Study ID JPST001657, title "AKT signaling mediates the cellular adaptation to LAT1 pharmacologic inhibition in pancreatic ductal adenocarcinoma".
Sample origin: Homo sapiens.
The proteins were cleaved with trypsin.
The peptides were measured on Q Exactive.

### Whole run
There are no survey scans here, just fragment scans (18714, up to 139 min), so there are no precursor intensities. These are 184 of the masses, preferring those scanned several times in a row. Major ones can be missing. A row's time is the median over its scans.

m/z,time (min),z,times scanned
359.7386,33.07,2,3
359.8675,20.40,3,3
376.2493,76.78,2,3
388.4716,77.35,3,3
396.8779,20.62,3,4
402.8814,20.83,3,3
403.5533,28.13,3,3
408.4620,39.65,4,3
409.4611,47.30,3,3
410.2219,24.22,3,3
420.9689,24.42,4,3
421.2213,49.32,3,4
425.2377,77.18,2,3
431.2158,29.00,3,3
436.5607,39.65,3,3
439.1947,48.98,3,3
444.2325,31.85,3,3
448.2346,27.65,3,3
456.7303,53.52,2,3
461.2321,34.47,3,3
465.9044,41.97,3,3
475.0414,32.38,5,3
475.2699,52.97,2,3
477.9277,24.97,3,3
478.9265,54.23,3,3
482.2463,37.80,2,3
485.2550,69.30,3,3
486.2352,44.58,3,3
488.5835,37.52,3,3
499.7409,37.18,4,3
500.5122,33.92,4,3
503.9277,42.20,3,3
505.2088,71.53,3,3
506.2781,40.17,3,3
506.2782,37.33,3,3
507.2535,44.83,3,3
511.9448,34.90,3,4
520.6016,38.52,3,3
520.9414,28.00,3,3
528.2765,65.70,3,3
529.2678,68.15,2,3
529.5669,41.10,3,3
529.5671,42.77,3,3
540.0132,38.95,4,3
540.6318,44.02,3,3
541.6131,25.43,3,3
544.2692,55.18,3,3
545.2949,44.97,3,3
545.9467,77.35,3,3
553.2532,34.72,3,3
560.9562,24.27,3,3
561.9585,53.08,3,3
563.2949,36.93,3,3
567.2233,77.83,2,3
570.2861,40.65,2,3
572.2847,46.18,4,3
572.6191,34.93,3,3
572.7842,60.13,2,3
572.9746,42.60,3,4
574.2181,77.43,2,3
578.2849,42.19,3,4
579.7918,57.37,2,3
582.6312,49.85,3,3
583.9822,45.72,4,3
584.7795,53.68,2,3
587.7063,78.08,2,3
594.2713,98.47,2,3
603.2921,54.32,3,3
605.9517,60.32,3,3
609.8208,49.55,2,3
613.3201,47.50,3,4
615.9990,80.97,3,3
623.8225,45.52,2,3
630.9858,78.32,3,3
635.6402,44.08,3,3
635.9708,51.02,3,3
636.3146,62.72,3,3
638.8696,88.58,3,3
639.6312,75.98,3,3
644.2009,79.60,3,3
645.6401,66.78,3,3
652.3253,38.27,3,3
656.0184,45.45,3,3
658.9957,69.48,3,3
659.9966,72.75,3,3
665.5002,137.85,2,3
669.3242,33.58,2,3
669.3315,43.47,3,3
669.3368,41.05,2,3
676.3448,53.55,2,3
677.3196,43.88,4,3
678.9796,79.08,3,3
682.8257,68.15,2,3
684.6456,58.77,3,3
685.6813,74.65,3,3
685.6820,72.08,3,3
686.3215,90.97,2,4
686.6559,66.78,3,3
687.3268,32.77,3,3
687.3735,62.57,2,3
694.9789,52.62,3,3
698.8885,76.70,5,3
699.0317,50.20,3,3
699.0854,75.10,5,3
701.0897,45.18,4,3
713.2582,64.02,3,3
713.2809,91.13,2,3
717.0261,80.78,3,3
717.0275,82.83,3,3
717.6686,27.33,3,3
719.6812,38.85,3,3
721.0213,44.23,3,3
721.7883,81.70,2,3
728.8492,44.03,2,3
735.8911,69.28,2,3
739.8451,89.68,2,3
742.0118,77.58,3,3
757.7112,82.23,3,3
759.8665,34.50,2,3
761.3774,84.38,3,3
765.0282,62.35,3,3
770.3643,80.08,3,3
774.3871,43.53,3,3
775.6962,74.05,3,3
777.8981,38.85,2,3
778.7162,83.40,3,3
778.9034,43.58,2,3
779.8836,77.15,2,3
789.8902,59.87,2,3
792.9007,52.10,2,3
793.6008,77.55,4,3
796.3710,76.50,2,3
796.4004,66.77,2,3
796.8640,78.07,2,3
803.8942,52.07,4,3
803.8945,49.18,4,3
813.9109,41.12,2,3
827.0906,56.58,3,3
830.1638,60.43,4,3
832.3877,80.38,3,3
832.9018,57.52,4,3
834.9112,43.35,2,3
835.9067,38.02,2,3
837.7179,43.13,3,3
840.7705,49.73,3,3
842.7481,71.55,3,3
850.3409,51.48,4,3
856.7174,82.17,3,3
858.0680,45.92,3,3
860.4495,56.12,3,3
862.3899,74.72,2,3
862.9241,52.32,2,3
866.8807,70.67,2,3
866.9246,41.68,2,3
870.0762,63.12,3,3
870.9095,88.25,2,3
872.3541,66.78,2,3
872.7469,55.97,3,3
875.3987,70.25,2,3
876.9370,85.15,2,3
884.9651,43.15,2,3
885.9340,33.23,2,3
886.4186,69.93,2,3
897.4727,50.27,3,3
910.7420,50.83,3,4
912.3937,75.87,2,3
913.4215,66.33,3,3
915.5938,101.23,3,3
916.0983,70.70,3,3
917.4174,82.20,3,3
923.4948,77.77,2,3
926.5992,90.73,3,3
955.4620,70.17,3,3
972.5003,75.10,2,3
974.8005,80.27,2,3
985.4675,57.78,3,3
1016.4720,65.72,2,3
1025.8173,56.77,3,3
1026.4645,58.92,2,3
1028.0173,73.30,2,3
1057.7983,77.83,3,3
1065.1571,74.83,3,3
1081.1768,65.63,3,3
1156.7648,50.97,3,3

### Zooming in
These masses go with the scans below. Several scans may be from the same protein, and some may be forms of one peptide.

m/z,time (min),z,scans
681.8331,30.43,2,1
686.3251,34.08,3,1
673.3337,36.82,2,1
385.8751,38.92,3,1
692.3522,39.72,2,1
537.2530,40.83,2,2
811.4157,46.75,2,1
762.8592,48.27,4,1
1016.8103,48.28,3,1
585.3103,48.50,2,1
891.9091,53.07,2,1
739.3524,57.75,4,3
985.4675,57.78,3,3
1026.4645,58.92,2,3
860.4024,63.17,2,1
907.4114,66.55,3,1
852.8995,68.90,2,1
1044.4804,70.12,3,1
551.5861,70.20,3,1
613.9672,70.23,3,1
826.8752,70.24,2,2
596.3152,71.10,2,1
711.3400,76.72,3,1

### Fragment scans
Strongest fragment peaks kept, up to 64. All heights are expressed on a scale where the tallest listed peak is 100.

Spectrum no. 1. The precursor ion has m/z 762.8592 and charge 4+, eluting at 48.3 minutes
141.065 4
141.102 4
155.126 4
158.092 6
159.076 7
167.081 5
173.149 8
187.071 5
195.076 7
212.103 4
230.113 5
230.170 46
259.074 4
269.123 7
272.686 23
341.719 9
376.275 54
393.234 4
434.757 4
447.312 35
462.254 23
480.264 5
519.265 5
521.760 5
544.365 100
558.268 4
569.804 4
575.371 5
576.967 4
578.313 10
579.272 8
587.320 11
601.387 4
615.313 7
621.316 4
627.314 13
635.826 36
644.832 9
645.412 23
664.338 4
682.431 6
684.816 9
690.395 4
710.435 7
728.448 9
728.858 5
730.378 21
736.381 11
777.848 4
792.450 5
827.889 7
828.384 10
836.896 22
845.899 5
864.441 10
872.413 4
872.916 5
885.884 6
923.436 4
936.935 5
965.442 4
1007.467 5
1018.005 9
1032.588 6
First choice: [TMT6plex]-RRAS[Phospho]WASEN[Deamidated]GETDAEGTQM[Oxidation]TPAK[TMT6plex]
Est. probability: 90%
From: General transcription factor 3C polypeptide 1 (GTF3C1, Q12789)
Fragment assignments:
  141.065 AS-H2O internal
  159.076 AS internal
  187.071 GE internal
  212.103 TQ-H2O internal
  230.113 TQ internal
  230.170 tag ion
  272.686 y3++
  341.719 b4-H3PO4++
  376.275 y1
  434.757 b5-H3PO4++
  447.312 y2
  519.265 b6++
  544.365 y3
  578.313 b8-H3PO4++
  635.826 b9-H3PO4++
  645.412 y4
  664.338 b10-H3PO4++
  682.431 b4-H3PO4
  684.816 b9++
  728.448 y5-CH4SO
  728.858 b11-H3PO4++
  777.848 b11++
  792.450 y5
  836.896 b13-H3PO4++
  872.413 b14-H3PO4++
  872.916 b14-H3PO4++ isotope
  885.884 b13++
  936.935 b15-H3PO4++
  965.442 b16-H3PO4++

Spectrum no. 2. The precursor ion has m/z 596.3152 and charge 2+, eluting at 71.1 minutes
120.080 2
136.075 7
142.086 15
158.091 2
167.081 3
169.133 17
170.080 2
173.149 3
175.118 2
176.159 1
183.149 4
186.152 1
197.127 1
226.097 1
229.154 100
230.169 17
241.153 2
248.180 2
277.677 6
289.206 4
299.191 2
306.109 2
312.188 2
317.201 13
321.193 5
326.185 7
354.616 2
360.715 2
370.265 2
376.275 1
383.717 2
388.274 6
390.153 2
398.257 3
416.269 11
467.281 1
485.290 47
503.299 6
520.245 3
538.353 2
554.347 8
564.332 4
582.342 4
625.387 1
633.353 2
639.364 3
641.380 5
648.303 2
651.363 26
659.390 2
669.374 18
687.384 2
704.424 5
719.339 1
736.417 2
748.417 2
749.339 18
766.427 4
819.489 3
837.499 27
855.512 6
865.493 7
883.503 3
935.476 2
First choice: [TMT6plex]-SVSPS[Phospho]PVPL
Est. probability: 60%
Other contenders: [TMT6plex]-SVS[Phospho]PSPVPL, 40%
Positional isomers that this scan does not fully resolve.
From: Kinesin-like protein KIF23 (KIF23, Q02241)
Fragment assignments (first sequence):
  169.133 PV-CO internal
  197.127 PV internal
  229.154 y2
  230.169 tag ion
  289.206 a1
  317.201 b1
  388.274 a2
  398.257 b2-H2O
  416.269 b2
  485.290 b3-H2O
  503.299 b3
  582.342 b4-H2O
  669.374 b5-H3PO4
  749.339 b5-H2O
  766.427 b6-H3PO4
  865.493 b7-H3PO4

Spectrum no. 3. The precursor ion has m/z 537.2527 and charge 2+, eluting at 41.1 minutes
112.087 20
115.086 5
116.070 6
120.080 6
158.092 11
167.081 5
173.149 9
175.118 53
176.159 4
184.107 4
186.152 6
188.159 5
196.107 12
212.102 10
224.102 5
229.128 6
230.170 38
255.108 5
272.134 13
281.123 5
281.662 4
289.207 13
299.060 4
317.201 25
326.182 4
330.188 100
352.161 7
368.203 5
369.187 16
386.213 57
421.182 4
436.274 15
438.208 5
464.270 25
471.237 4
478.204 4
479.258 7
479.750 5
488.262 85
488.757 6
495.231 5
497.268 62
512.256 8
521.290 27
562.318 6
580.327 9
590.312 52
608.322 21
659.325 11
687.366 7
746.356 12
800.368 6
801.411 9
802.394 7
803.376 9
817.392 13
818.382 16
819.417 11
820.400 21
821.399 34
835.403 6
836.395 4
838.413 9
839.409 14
First choice: [TMT6plex]-SFGS[Phospho]PNR
Est. probability: 99%
From: Cyclin-dependent kinase 7 (CDK7, P50613)
Fragment assignments:
  112.087 imm. R-NH3
  120.080 imm. F
  158.092 y1-NH3
  175.118 y1
  184.107 PN-CO internal
  212.102 PN internal
  230.170 tag ion
  272.134 y2-NH3
  289.207 a1
  317.201 b1
  368.203 y3-H2O
  369.187 y3-NH3
  386.213 y3
  436.274 a2
  464.270 b2
  488.262 prec-H3PO4++
  512.256 y5-H3PO4
  521.290 b3
  590.312 b4-H3PO4
  659.325 y6-H3PO4
  687.366 b5-H3PO4
  801.411 b6-H3PO4

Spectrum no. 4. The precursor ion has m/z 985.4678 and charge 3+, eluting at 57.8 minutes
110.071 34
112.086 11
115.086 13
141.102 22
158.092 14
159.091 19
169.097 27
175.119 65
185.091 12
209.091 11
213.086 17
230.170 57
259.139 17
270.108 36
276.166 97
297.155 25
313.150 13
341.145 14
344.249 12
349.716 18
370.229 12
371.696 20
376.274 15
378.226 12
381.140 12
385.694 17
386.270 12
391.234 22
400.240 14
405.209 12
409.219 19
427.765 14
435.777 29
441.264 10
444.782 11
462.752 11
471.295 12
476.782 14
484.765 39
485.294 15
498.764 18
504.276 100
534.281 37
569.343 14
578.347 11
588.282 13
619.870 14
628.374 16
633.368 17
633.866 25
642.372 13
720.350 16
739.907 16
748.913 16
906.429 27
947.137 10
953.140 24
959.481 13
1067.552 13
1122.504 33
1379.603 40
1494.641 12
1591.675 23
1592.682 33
First choice: [TMT6plex]-RRSS[Phospho]TVAPAQPDGAESEWTDVETR
Est. probability: 55%
Other contenders: [TMT6plex]-RRS[Phospho]STVAPAQPDGAESEWTDVETR, 40%
Positional isomers that this scan does not fully resolve.
From: Kinesin-like protein KIF23 (KIF23, Q02241)
Fragment assignments (first sequence):
  112.086 imm. R-NH3
  141.102 AP-CO internal
  158.092 y1-NH3
  159.091 imm. W
  169.097 AP internal
  175.119 y1
  185.091 PD-CO internal
  213.086 PD internal
  230.170 tag ion
  259.139 y2-NH3
  270.108 PDG internal
  276.166 y2
  297.155 PAQ internal
  341.145 QPD internal
  349.716 b4-H3PO4++
  386.270 b1
  400.240 b5-H3PO4++
  405.209 y3
  485.294 b7-H3PO4++
  498.764 b6++
  504.276 y4
  534.281 b7++
  569.343 b9-H3PO4++
  633.368 b10-H3PO4++
  633.866 b10-H3PO4++ isotope
  720.350 y6
  906.429 y7
  1067.552 b7
  1122.504 y9
  1379.603 y12
  1494.641 y13
  1591.675 y14
  1592.682 y14 isotope

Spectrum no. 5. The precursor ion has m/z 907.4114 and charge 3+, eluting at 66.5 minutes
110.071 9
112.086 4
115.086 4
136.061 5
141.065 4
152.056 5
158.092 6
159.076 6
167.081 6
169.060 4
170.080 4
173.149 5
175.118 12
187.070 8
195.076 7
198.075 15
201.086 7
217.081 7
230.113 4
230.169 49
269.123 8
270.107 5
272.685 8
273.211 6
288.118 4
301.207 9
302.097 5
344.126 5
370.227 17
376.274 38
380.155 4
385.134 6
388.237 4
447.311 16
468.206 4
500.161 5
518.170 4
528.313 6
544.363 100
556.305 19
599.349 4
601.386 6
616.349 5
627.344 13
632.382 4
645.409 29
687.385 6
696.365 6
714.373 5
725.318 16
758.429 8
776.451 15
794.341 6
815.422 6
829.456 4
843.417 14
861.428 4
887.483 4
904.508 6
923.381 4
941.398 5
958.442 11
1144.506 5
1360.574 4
Against scan 1, this peptide measures about 328.20 Da lighter. Recurring here: scan 1's y1, y2, y3, y3++ and y4.
First choice: [TMT6plex]-AS[Phospho]WASEN[Deamidated]GETDAEGTQMTPAK[TMT6plex]
Est. probability: 90%
From: General transcription factor 3C polypeptide 1 (GTF3C1, Q12789)
Fragment assignments:
  141.065 AS-H2O internal
  159.076 AS internal
  169.060 GE-H2O internal
  187.070 GE internal
  201.086 AE internal
  217.081 SE internal
  230.113 TQ internal
  230.169 tag ion
  270.107 ASE-H2O internal
  272.685 y3++
  273.211 a1
  288.118 ASE internal
  301.207 b1
  302.097 EN[Deamidated]G internal
  370.227 b2-H3PO4
  376.274 y1
  447.311 y2
  468.206 b2
  544.363 y3
  556.305 b3-H3PO4
  627.344 b4-H3PO4
  645.409 y4
  714.373 b5-H3PO4
  725.318 b4
  776.451 y5
  794.341 b5-H2O
  843.417 b6-H3PO4
  887.483 y6-NH3
  904.508 y6
  923.381 b6-H2O
  941.398 b6
  958.442 b7-H3PO4
  1144.506 b9-H3PO4
  1360.574 b11-H3PO4

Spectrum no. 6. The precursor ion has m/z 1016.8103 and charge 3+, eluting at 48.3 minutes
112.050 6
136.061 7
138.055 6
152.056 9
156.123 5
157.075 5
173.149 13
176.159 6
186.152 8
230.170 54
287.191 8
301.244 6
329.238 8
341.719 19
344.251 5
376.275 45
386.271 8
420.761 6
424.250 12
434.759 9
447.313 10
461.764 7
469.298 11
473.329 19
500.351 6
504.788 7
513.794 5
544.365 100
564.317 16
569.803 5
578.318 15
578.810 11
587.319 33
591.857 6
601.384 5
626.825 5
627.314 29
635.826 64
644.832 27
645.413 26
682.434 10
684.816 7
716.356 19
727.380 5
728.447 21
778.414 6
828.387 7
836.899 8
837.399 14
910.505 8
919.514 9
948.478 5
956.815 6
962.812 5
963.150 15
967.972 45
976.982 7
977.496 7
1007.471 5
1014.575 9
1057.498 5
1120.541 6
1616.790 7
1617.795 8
First choice: [TMT6plex]-RRAS[Phospho]WASENGETDAEGTQM[Oxidation]TPAK[TMT6plex] with an M+1 precursor
Est. probability: 85%
Other contenders: something else, 15%
From: General transcription factor 3C polypeptide 1 (GTF3C1, Q12789)
Fragment assignments:
  230.170 tag ion
  341.719 b4-H3PO4++
  376.275 y1
  386.271 b1
  434.759 b5-H3PO4++
  447.313 y2
  513.794 b7-H3PO4++
  544.365 y3
  578.318 b8-H3PO4++
  645.413 y4
  682.434 b4-H3PO4
  728.447 y5-CH4SO
  948.478 b5-H2O
  1014.575 y8-CH4SO
  1616.790 y14-CH4SO
  1617.795 y14-CH4SO isotope

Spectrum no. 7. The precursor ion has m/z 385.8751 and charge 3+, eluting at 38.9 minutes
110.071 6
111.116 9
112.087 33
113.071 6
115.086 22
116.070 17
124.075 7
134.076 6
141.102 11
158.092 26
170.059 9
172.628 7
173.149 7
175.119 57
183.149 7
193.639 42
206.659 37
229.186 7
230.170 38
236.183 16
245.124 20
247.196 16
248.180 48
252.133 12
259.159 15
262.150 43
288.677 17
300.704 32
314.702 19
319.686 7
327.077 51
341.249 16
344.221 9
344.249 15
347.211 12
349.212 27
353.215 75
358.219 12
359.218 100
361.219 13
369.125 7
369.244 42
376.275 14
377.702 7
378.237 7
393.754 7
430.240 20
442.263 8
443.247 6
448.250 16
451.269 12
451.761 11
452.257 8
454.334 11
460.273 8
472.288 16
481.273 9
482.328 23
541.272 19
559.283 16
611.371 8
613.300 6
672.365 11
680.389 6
First choice: [TMT6plex]-RLES[Phospho]VSR
Est. probability: 85%
Other contenders: something else, 15%
From: Multidrug resistance-associated protein 1 (ABCC1, P33527) (or a close relative)
Fragment assignments:
  112.087 imm. R-NH3
  158.092 y1-NH3
  175.119 y1
  193.639 b1++
  230.170 tag ion
  245.124 y2-NH3
  262.150 y2
  314.702 b3++
  349.212 b4-H3PO4++
  353.215 prec-H3PO4+++
  361.219 y3
  430.240 y4-H3PO4
  442.263 b6-H3PO4++
  482.328 b2-NH3
  559.283 y5-H3PO4
  611.371 b3-NH3
  672.365 y6-H3PO4

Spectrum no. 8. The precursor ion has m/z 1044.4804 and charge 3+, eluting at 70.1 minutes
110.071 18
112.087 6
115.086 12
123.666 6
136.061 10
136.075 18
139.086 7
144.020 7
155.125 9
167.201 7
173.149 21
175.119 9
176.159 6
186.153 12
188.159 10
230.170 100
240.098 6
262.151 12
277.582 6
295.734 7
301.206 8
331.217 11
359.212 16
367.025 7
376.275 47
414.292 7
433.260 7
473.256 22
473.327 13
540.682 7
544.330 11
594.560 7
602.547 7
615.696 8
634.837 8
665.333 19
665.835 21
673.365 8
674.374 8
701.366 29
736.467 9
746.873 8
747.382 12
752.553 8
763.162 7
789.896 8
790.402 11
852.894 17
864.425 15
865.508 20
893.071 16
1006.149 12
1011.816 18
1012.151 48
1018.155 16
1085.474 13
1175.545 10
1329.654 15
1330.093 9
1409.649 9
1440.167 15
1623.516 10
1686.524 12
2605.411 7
First choice: [TMT6plex]-ENVEYIEREES[Phospho]DGEYDEFGRK[TMT6plex]
Est. probability: 90%
From: Zinc finger Ran-binding domain-containing protein 2 (ZRANB2, O95218)
Fragment assignments:
  112.087 imm. R-NH3
  136.075 imm. Y
  230.170 tag ion
  331.217 a1
  359.212 b1
  376.275 y1
  433.260 y5++
  473.256 b2
  544.330 a3
  665.333 y9++
  665.835 y9++ isotope
  701.366 b4
  736.467 y4
  852.894 b12-H3PO4++
  864.425 b5
  865.508 y5
  1011.816 prec-H3PO4+++
  1012.151 prec-H3PO4+++ isotope
  1329.654 y9
  1330.093 y19++

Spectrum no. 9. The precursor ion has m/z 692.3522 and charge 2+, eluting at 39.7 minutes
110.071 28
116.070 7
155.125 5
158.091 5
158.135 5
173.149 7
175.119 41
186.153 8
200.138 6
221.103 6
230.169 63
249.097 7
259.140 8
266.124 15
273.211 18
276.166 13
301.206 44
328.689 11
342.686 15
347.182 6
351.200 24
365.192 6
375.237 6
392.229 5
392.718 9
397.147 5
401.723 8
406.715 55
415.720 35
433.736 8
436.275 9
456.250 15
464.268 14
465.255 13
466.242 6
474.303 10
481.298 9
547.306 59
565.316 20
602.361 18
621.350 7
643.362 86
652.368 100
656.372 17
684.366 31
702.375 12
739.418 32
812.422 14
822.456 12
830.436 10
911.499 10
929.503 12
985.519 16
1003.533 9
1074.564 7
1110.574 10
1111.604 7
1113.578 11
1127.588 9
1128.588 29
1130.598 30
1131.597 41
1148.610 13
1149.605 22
First choice: [TMT6plex]-AYT[Phospho]HQVVTR
Est. probability: 99%
From: Cyclin-dependent kinase 7 (CDK7, P50613)
Fragment assignments:
  110.071 imm. H
  158.091 y1-NH3
  175.119 y1
  230.169 tag ion
  259.140 y2-NH3
  266.124 HQ internal
  273.211 a1
  276.166 y2
  301.206 b1
  342.686 b4-H3PO4++
  365.192 HQV internal
  375.237 y3
  406.715 b5-H3PO4++
  436.275 a2
  456.250 b6-H3PO4++
  464.268 b2
  474.303 y4
  547.306 b3-H3PO4
  602.361 y5
  643.362 prec-H3PO4++
  684.366 b4-H3PO4
  739.418 y6
  812.422 b5-H3PO4
  822.456 y7-H3PO4
  911.499 b6-H3PO4
  985.519 y8-H3PO4
  1111.604 b8-H3PO4

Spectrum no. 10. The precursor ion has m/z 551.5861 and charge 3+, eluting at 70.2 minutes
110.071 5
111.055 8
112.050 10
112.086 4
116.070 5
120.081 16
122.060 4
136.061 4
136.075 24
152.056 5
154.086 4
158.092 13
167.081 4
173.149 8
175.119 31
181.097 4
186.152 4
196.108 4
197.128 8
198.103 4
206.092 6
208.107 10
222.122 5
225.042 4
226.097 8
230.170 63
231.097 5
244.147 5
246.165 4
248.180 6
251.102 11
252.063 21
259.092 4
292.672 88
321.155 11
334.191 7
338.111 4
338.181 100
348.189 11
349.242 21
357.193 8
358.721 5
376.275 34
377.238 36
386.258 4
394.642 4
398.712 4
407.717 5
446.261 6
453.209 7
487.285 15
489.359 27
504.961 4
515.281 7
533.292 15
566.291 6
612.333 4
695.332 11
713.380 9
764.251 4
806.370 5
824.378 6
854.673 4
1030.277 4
First choice: [TMT6plex]-FSS[Phospho]PTEELDYR
Est. probability: 70%
Other contenders: [TMT6plex]-FS[Phospho]SPTEELDYR, 20%; [TMT6plex]-FSSPT[Phospho]EELDYR, 5%
Positional isomers that this scan does not fully resolve.
From: Transforming acidic coiled-coil-containing protein 2 (TACC2, O95359)
Fragment assignments (first sequence):
  112.086 imm. R-NH3
  120.081 imm. F
  136.075 imm. Y
  158.092 y1-NH3
  175.119 y1
  230.170 tag ion
  321.155 y2-NH3
  338.181 y2
  349.242 a1
  377.238 b1
  446.261 b2-H2O
  453.209 y3
  533.292 b3-H3PO4
  566.291 y4
  695.332 y5
  806.370 y6-H2O
  824.378 y6

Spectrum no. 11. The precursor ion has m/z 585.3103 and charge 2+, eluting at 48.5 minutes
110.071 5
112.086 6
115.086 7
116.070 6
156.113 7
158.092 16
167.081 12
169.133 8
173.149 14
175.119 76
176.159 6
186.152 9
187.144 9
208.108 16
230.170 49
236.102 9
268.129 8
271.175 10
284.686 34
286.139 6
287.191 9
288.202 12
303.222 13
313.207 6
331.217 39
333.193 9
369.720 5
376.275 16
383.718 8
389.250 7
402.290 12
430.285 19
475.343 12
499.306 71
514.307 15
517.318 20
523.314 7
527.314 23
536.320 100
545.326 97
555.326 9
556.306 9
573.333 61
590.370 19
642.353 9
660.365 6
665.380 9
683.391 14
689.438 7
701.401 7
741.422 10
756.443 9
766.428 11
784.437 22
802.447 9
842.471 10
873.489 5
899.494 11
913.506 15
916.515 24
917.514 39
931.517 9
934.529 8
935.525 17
First choice: [TMT6plex]-TVS[Phospho]PSTIR
Est. probability: 95%
From: Deubiquitinating protein VCPIP1 (VCPIP1, Q96JH7)
Fragment assignments:
  112.086 imm. R-NH3
  158.092 y1-NH3
  175.119 y1
  230.170 tag ion
  268.129 PST-H2O internal
  271.175 y2-NH3
  286.139 PST internal
  288.202 y2
  303.222 a1
  331.217 b1
  389.250 y3
  402.290 a2
  430.285 b2
  499.306 b3-H3PO4
  536.320 prec-H3PO4++
  555.326 y5-H2O
  556.306 y5-NH3
  573.333 y5
  642.353 y6-H3PO4
  683.391 b5-H3PO4
  741.422 y7-H3PO4
  784.437 b6-H3PO4

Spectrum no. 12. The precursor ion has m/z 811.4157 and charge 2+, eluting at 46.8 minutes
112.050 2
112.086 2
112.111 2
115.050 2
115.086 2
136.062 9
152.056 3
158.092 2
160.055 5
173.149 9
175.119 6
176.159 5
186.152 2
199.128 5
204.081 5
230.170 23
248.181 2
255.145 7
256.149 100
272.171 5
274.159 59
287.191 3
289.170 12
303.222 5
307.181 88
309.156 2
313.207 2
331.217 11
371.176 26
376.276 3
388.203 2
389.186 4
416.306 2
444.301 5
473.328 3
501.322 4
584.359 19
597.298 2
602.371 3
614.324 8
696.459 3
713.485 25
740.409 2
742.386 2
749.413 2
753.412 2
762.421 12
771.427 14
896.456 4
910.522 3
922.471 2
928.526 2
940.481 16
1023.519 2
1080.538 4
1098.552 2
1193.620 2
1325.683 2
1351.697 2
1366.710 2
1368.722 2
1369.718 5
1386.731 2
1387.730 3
First choice: [TMT6plex]-TLGT[Phospho]PTQPGSTPR
Est. probability: 85%
Other contenders: something else, 15%
From: Nucleoporin NUP35 (NUP35, Q8NFH5)
Fragment assignments:
  112.086 imm. R-NH3
  158.092 y1-NH3
  175.119 y1
  230.170 tag ion
  255.145 y2-NH3
  272.171 y2
  303.222 a1
  331.217 b1
  416.306 a2
  444.301 b2
  473.328 a3
  501.322 b3
  584.359 b4-H3PO4
  597.298 y6-NH3
  614.324 y6
  742.386 y7
  762.421 prec-H3PO4++
  910.522 b7-H3PO4
  922.471 y9-H2O
  940.481 y9
  1023.519 y10-H3PO4
  1080.538 y11-H3PO4
  1193.620 y12-H3PO4

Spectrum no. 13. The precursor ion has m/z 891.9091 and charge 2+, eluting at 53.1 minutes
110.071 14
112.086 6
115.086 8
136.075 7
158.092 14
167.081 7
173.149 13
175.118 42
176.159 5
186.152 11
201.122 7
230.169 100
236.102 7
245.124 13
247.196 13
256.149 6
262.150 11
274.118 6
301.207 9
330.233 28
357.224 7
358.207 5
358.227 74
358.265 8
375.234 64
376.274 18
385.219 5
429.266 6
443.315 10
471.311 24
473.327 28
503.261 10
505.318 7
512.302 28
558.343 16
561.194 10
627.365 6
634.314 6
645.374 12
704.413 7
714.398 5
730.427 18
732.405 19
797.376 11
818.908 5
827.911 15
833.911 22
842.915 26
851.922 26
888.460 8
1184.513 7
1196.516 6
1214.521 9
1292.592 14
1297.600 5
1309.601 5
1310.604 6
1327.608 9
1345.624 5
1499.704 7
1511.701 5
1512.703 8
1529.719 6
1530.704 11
First choice: [TMT6plex]-QLSSSSS[Phospho]YSGDISR
Est. probability: 50%
Other contenders: [TMT6plex]-QLSSSS[Phospho]SYSGDISR, 40%
Positional isomers that this scan does not fully resolve.
From: Multidrug resistance-associated protein 1 (ABCC1, P33527)
Fragment assignments (first sequence):
  112.086 imm. R-NH3
  136.075 imm. Y
  158.092 y1-NH3
  175.118 y1
  201.122 LS internal
  230.169 tag ion
  245.124 y2-NH3
  262.150 y2
  330.233 a1
  357.224 y3-H2O
  358.207 y3-NH3
  358.227 b1
  375.234 y3
  443.315 a2
  471.311 b2
  558.343 b3
  627.365 b4-H2O
  634.314 y6
  645.374 b4
  704.413 a5
  714.398 b5-H2O
  732.405 b5
  797.376 y7
  842.915 prec-H3PO4++
  888.460 b7-H3PO4
  1214.521 y12-H3PO4
  1310.604 b11-H3PO4
  1327.608 y13-H3PO4

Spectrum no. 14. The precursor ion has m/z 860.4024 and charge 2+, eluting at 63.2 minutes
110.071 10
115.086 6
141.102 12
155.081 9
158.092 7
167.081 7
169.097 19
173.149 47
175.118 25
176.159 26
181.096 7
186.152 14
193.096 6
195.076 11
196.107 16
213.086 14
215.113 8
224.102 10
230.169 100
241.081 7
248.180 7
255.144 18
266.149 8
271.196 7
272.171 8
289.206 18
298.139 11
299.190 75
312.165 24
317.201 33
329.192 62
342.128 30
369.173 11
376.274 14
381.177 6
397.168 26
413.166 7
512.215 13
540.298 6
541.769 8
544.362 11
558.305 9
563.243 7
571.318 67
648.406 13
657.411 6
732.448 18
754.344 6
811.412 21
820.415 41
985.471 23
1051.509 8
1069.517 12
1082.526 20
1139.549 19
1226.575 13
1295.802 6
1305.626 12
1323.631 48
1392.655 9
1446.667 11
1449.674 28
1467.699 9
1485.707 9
First choice: [TMT6plex]-S[Phospho]PSGPPAMDLEGPR
Est. probability: 99%
From: Amyloid-beta A4 precursor protein-binding family A member 3 (APBA3, O96018)
Fragment assignments:
  158.092 y1-NH3
  175.118 y1
  230.169 tag ion
  255.144 y2-NH3
  266.149 PPA internal
  272.171 y2
  312.165 y3-NH3
  329.192 y3
  369.173 a1
  397.168 b1
  512.215 PPAMD internal
  540.298 b4-H3PO4
  541.769 y10++
  563.243 b3-H2O
  571.318 y5
  811.412 prec-H3PO4++
  985.471 y9
  1051.509 b9-H3PO4
  1082.526 y10
  1139.549 y11
  1226.575 y12
  1305.626 y13-H2O
  1323.631 y13

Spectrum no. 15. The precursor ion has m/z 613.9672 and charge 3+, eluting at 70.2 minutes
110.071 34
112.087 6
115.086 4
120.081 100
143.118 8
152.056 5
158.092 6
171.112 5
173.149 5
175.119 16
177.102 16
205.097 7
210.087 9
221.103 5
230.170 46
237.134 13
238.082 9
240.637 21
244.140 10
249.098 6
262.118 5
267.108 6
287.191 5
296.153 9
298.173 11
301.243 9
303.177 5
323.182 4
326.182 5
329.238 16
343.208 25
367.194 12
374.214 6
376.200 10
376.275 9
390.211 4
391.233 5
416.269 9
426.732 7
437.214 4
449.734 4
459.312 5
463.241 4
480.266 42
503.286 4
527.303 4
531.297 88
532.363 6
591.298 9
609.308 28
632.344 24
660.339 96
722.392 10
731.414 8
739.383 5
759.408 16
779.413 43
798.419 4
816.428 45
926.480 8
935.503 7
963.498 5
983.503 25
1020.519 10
First choice: [TMT6plex]-VSDEVGFGLEHVS[Phospho]R
Est. probability: 99%
From: Phosphofurin acidic cluster sorting protein 1 (PACS1, Q6VY07)
Fragment assignments:
  110.071 imm. H
  112.087 imm. R-NH3
  120.081 imm. F
  143.118 GL-CO internal
  158.092 y1-NH3
  171.112 GL internal
  175.119 y1
  177.102 GF-CO internal
  205.097 GF internal
  230.170 tag ion
  237.134 HV internal
  240.637 y4-H3PO4++
  244.140 y2-H3PO4
  249.098 EH-H2O internal
  262.118 GFG internal
  267.108 EH internal
  301.243 a1
  329.238 b1
  343.208 y3-H3PO4
  390.211 y7-H3PO4++
  416.269 b2
  437.214 GLEH internal
  480.266 y4-H3PO4
  531.297 b3
  609.308 y5-H3PO4
  632.344 a4
  660.339 b4
  722.392 y6-H3PO4
  731.414 a5
  759.408 b5
  779.413 y7-H3PO4
  798.419 b6-H2O
  816.428 b6
  926.480 y8-H3PO4
  935.503 a7
  963.498 b7
  983.503 y9-H3PO4
  1020.519 b8

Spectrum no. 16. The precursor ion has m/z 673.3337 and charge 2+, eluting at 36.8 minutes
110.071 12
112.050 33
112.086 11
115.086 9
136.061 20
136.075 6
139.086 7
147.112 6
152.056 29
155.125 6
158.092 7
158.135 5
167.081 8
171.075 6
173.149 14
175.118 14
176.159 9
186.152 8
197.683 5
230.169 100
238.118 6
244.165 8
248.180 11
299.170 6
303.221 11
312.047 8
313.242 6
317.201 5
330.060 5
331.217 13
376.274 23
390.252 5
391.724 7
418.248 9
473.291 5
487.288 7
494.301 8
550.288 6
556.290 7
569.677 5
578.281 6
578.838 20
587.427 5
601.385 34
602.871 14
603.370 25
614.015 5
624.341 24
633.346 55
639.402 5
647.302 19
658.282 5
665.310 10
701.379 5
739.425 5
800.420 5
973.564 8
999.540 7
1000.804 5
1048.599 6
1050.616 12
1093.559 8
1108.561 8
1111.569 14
First choice: [TMT6plex]-TSC[Carbamidomethyl]S[Phospho]PQK[TMT6plex]
Est. probability: 95%
From: MICAL-like protein 2 (MICALL2, Q8IY33) (or a close relative)
Fragment assignments:
  230.169 tag ion
  303.221 a1
  331.217 b1
  376.274 y1
  390.252 a2
  418.248 b2
  550.288 a3
  578.281 b3
  601.385 y3
  624.341 prec-H3PO4++
  647.302 b4-H3PO4

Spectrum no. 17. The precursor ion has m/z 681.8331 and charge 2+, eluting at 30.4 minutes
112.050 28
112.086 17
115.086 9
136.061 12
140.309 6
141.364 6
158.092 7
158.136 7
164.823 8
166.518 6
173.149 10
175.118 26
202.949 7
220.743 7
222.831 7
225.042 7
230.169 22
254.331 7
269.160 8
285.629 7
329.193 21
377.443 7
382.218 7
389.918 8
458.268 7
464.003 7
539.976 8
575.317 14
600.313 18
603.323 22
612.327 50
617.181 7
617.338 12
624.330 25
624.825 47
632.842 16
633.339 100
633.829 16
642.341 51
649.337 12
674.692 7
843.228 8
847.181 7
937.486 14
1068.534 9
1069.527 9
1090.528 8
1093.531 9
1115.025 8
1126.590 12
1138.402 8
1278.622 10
First choice: not identified

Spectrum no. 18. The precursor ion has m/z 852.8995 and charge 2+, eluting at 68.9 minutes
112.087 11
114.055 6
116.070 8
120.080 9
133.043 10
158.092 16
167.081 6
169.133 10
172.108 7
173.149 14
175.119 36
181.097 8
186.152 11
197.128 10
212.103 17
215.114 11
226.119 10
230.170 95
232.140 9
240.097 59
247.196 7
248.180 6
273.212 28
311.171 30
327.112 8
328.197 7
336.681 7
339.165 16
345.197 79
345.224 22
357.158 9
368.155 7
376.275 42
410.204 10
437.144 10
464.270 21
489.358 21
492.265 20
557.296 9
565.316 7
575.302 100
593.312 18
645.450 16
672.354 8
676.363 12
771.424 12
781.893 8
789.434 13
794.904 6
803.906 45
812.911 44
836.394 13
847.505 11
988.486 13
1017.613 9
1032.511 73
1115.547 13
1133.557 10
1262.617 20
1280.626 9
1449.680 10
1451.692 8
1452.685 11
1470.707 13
First choice: [TMT6plex]-DFT[Phospho]PVC[Carbamidomethyl]TTELGR
Est. probability: 99%
From: Peroxiredoxin-6 (PRDX6, P30041)
Fragment assignments:
  112.087 imm. R-NH3
  120.080 imm. F
  133.043 imm. C(cam)
  158.092 y1-NH3
  169.133 PV-CO internal
  175.119 y1
  197.128 PV internal
  215.114 y2-NH3
  230.170 tag ion
  232.140 y2
  328.197 y3-NH3
  345.197 b1
  345.224 y3
  357.158 PVC[Carbamidomethyl] internal
  464.270 a2
  492.265 b2
  575.302 b3-H3PO4
  672.354 b4-H3PO4
  676.363 y6
  771.424 b5-H3PO4
  803.906 prec-H3PO4++
  836.394 y7
  1032.511 y9
  1115.547 y10-H3PO4
  1133.557 b8-H3PO4

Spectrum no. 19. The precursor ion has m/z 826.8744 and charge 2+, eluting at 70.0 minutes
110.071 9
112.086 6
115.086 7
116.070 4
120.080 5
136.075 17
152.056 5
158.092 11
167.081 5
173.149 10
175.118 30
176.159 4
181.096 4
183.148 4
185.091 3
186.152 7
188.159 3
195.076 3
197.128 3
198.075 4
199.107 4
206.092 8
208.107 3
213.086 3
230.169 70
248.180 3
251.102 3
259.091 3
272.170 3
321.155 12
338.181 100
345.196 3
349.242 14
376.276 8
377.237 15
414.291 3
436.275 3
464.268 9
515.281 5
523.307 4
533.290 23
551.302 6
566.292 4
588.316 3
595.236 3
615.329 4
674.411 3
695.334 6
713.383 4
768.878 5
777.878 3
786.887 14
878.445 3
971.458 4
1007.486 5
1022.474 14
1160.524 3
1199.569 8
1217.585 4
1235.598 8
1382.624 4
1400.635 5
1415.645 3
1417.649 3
First choice: [TMT6plex]-FSS[Phospho]PTEELDYR
Est. probability: 98%
From: Transforming acidic coiled-coil-containing protein 2 (TACC2, O95359)
Fragment assignments:
  112.086 imm. R-NH3
  120.080 imm. F
  136.075 imm. Y
  158.092 y1-NH3
  175.118 y1
  181.096 PT-H2O internal
  199.107 PT internal
  230.169 tag ion
  259.091 EE internal
  321.155 y2-NH3
  338.181 y2
  349.242 a1
  377.237 b1
  436.275 a2
  464.268 b2
  533.290 b3-H3PO4
  566.292 y4
  595.236 y9++
  695.334 y5
  777.878 prec-H3PO4++
  1022.474 y8
  1217.585 b9-H3PO4

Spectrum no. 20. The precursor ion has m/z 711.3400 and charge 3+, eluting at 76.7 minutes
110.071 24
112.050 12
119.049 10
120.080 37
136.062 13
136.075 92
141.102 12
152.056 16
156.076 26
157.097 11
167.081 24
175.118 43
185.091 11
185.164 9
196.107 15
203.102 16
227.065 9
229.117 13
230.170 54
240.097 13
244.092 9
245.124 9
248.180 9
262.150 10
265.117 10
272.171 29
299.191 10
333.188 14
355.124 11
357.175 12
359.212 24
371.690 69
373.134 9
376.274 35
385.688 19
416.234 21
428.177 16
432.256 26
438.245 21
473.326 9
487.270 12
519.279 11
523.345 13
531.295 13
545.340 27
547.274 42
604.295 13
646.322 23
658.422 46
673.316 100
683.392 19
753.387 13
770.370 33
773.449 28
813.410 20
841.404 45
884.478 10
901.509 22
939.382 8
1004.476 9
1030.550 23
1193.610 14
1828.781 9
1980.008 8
First choice: [TMT6plex]-EGMGS[Phospho]PAYEQDLIVASR
Est. probability: 99%
From: Centriolar and ciliogenesis-associated protein HYLS1 (HYLS1, Q96M11)
Fragment assignments:
  136.075 imm. Y
  175.118 y1
  229.117 DL internal
  230.170 tag ion
  244.092 QD internal
  245.124 y2-NH3
  262.150 y2
  333.188 y3
  355.124 EQD-H2O internal
  357.175 QDL internal
  359.212 b1
  373.134 EQD internal
  416.234 b2
  432.256 y4
  519.279 a3
  545.340 y5
  547.274 b3
  604.295 b4
  658.422 y6
  673.316 b5-H3PO4
  770.370 b6-H3PO4
  773.449 y7
  841.404 b7-H3PO4
  884.478 y8-NH3
  901.509 y8
  939.382 b7
  1004.476 b8-H3PO4
  1030.550 y9
  1193.610 y10

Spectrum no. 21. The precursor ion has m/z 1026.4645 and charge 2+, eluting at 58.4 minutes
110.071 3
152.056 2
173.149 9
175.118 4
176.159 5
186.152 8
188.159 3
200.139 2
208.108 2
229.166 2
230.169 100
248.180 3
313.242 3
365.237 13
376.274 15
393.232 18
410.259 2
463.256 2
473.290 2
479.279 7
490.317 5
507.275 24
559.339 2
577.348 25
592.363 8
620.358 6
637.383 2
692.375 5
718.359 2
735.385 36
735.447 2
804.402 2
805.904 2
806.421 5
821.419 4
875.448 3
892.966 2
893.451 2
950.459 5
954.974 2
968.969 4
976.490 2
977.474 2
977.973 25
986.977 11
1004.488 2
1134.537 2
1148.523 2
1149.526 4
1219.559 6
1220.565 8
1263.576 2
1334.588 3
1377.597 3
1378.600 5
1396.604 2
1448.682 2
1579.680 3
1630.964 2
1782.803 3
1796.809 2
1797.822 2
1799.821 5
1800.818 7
First choice: [TMT6plex]-YNLDAS[Phospho]EEEDSNK[TMT6plex]
Est. probability: 99%
From: Zinc finger Ran-binding domain-containing protein 2 (ZRANB2, O95218)
Fragment assignments:
  230.169 tag ion
  365.237 a1
  376.274 y1
  393.232 b1
  473.290 y2-NH3
  479.279 a2
  490.317 y2
  507.275 b2
  559.339 y3-H2O
  577.348 y3
  592.363 a3
  620.358 b3
  692.375 y4
  718.359 b4-NH3
  735.385 b4
  806.421 b5
  821.419 y5
  875.448 b6-H3PO4
  950.459 y6
  977.474 prec-H3PO4++
  1004.488 b7-H3PO4
  1148.523 y8-H3PO4
  1219.559 y9-H3PO4
  1220.565 y9-H3PO4 isotope
  1334.588 y10-H3PO4
  1377.597 b10-H3PO4

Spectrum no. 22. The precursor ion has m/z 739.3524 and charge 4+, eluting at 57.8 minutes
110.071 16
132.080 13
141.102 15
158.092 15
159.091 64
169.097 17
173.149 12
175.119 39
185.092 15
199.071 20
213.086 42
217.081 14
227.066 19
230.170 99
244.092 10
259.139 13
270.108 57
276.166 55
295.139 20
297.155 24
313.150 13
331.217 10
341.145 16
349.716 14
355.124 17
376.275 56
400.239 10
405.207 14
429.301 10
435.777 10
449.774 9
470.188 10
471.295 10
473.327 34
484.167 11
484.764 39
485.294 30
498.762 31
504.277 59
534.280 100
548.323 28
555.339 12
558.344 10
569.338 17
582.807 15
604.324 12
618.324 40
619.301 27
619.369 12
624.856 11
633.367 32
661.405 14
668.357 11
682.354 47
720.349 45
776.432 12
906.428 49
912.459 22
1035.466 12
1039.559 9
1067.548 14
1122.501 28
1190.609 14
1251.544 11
First choice: [TMT6plex]-RRSS[Phospho]TVAPAQPDGAESEWTDVETR
Est. probability: 55%
Other contenders: [TMT6plex]-RRS[Phospho]STVAPAQPDGAESEWTDVETR, 40%
Positional isomers that this scan does not fully resolve.
From: Kinesin-like protein KIF23 (KIF23, Q02241)
Fragment assignments (first sequence):
  141.102 AP-CO internal
  158.092 y1-NH3
  159.091 imm. W
  169.097 AP internal
  175.119 y1
  185.092 PD-CO internal
  199.071 ES-H2O internal
  213.086 PD internal
  217.081 ES internal
  230.170 tag ion
  244.092 DGA internal
  259.139 y2-NH3
  270.108 PDG internal
  276.166 y2
  297.155 PAQ internal
  341.145 QPD internal
  349.716 b4-H3PO4++
  400.239 b5-H3PO4++
  405.207 y3
  449.774 b6-H3PO4++
  470.188 PDGAE internal
  485.294 b7-H3PO4++
  498.762 b6++
  504.277 y4
  534.280 b7++
  569.338 b9-H3PO4++
  582.807 b8++
  618.324 b9++
  619.301 y5
  633.367 b10-H3PO4++
  682.354 b10++
  720.349 y6
  906.428 y7
  1035.466 y8
  1039.559 a7
  1067.548 b7
  1122.501 y9
  1251.544 y10

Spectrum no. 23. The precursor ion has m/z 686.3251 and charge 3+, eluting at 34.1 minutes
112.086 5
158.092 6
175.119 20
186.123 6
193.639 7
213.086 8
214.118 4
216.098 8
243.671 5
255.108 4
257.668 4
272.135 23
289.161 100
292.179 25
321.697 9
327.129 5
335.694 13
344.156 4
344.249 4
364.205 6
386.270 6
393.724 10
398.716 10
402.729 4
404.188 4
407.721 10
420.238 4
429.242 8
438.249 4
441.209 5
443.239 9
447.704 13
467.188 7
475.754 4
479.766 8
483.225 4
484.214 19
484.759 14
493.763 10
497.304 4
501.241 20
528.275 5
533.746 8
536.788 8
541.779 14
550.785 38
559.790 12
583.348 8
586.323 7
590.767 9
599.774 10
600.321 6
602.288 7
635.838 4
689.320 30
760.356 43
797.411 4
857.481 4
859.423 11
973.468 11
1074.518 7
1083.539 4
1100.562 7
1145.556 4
First choice: [TMT6plex]-RQS[Phospho]SGSATNVASTPDNR
Est. probability: 95%
From: CLIP-associating protein 1 (CLASP1, Q7Z460)
Fragment assignments:
  112.086 imm. R-NH3
  158.092 y1-NH3
  175.119 y1
  186.123 NV-CO internal
  193.639 b1++
  213.086 PD internal
  214.118 NV internal
  216.098 TN internal
  257.668 b2++
  272.135 y2-NH3
  289.161 y2
  292.179 b3-H3PO4++
  327.129 PDN internal
  335.694 b4-H3PO4++
  364.205 b5-H3PO4++
  386.270 b1
  404.188 y3
  407.721 b6-H3PO4++
  443.239 b7-H3PO4++
  447.704 b6-H2O++
  483.225 y4-H2O
  484.214 y4-NH3
  493.763 b8-H3PO4++
  497.304 b2-NH3
  501.241 y4
  533.746 b8-H2O++
  550.785 b9-H3PO4++
  583.348 b3-H3PO4
  590.767 b9-H2O++
  599.774 b9++
  600.321 b10-H3PO4++
  602.288 y5
  635.838 b11-H3PO4++
  689.320 y6
  760.356 y7
  859.423 y8
  973.468 y9
  1074.518 y10
  1100.562 b9-H3PO4
  1145.556 y11

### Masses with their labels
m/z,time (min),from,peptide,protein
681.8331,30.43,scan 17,unlabelled,-
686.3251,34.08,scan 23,[TMT6plex]-RQS[Phospho]SGSATNVASTPDNR,CLASP1
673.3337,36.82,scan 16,[TMT6plex]-TSC[Carbamidomethyl]S[Phospho]PQK[TMT6plex],MICALL2 (or a close relative)
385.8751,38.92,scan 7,[TMT6plex]-RLES[Phospho]VSR,ABCC1 (or a close relative)
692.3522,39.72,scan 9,[TMT6plex]-AYT[Phospho]HQVVTR,CDK7
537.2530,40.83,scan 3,[TMT6plex]-SFGS[Phospho]PNR,CDK7
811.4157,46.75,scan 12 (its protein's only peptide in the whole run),[TMT6plex]-TLGT[Phospho]PTQPGSTPR,NUP35 (rests on one peptide)
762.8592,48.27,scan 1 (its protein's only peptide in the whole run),[TMT6plex]-RRAS[Phospho]WASEN[Deamidated]GETDAEGTQM[Oxidation]TPAK[TMT6plex],GTF3C1 (rests on one peptide)
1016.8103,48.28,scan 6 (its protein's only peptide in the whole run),[TMT6plex]-RRAS[Phospho]WASENGETDAEGTQM[Oxidation]TPAK[TMT6plex] with an M+1 precursor,GTF3C1 (rests on one peptide)
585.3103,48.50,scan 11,[TMT6plex]-TVS[Phospho]PSTIR,VCPIP1
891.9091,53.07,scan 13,[TMT6plex]-QLSSSSS[Phospho]YSGDISR (site uncertain),ABCC1
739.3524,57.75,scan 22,[TMT6plex]-RRSS[Phospho]TVAPAQPDGAESEWTDVETR (site uncertain),KIF23
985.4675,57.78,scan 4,[TMT6plex]-RRSS[Phospho]TVAPAQPDGAESEWTDVETR (site uncertain),KIF23
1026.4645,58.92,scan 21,[TMT6plex]-YNLDAS[Phospho]EEEDSNK[TMT6plex],ZRANB2
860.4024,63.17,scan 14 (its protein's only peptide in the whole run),[TMT6plex]-S[Phospho]PSGPPAMDLEGPR,APBA3 (rests on one peptide)
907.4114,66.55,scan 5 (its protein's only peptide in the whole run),[TMT6plex]-AS[Phospho]WASEN[Deamidated]GETDAEGTQMTPAK[TMT6plex],GTF3C1 (rests on one peptide)
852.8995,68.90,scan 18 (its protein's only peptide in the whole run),[TMT6plex]-DFT[Phospho]PVC[Carbamidomethyl]TTELGR,PRDX6 (rests on one peptide)
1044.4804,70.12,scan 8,[TMT6plex]-ENVEYIEREES[Phospho]DGEYDEFGRK[TMT6plex],ZRANB2
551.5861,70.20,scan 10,[TMT6plex]-FSS[Phospho]PTEELDYR (site uncertain),TACC2
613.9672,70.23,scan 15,[TMT6plex]-VSDEVGFGLEHVS[Phospho]R,PACS1
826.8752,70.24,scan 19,[TMT6plex]-FSS[Phospho]PTEELDYR,TACC2
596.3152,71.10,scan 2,[TMT6plex]-SVSPS[Phospho]PVPL (site uncertain),KIF23
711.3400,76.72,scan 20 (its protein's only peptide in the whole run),[TMT6plex]-EGMGS[Phospho]PAYEQDLIVASR,HYLS1 (rests on one peptide)

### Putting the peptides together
- Scans 1, 5 and 6: 2 peptides of General transcription factor 3C polypeptide 1 (GTF3C1, Q12789). These scans cover residues 1862-1884 of its 2109 residues.
- Scans 2, 4 and 22: 2 peptides of Kinesin-like protein KIF23 (KIF23, Q02241). These scans cover residues 682-690 and 909-932 of its 960 residues.
- Scans 3 and 9: 2 peptides of Cyclin-dependent kinase 7 (CDK7, P50613). These scans cover residues 161-176 of its 346 residues.
- Scans 7 and 13: 2 peptides of Multidrug resistance-associated protein 1 (ABCC1, P33527). These scans cover residues 913-926 and 1142-1148 of its 1531 residues. 1 of the peptides could also come from a close relative.
- Scans 8 and 21: 2 peptides of Zinc finger Ran-binding domain-containing protein 2 (ZRANB2, O95218). These scans cover residues 110-130 and 183-195 of its 330 residues.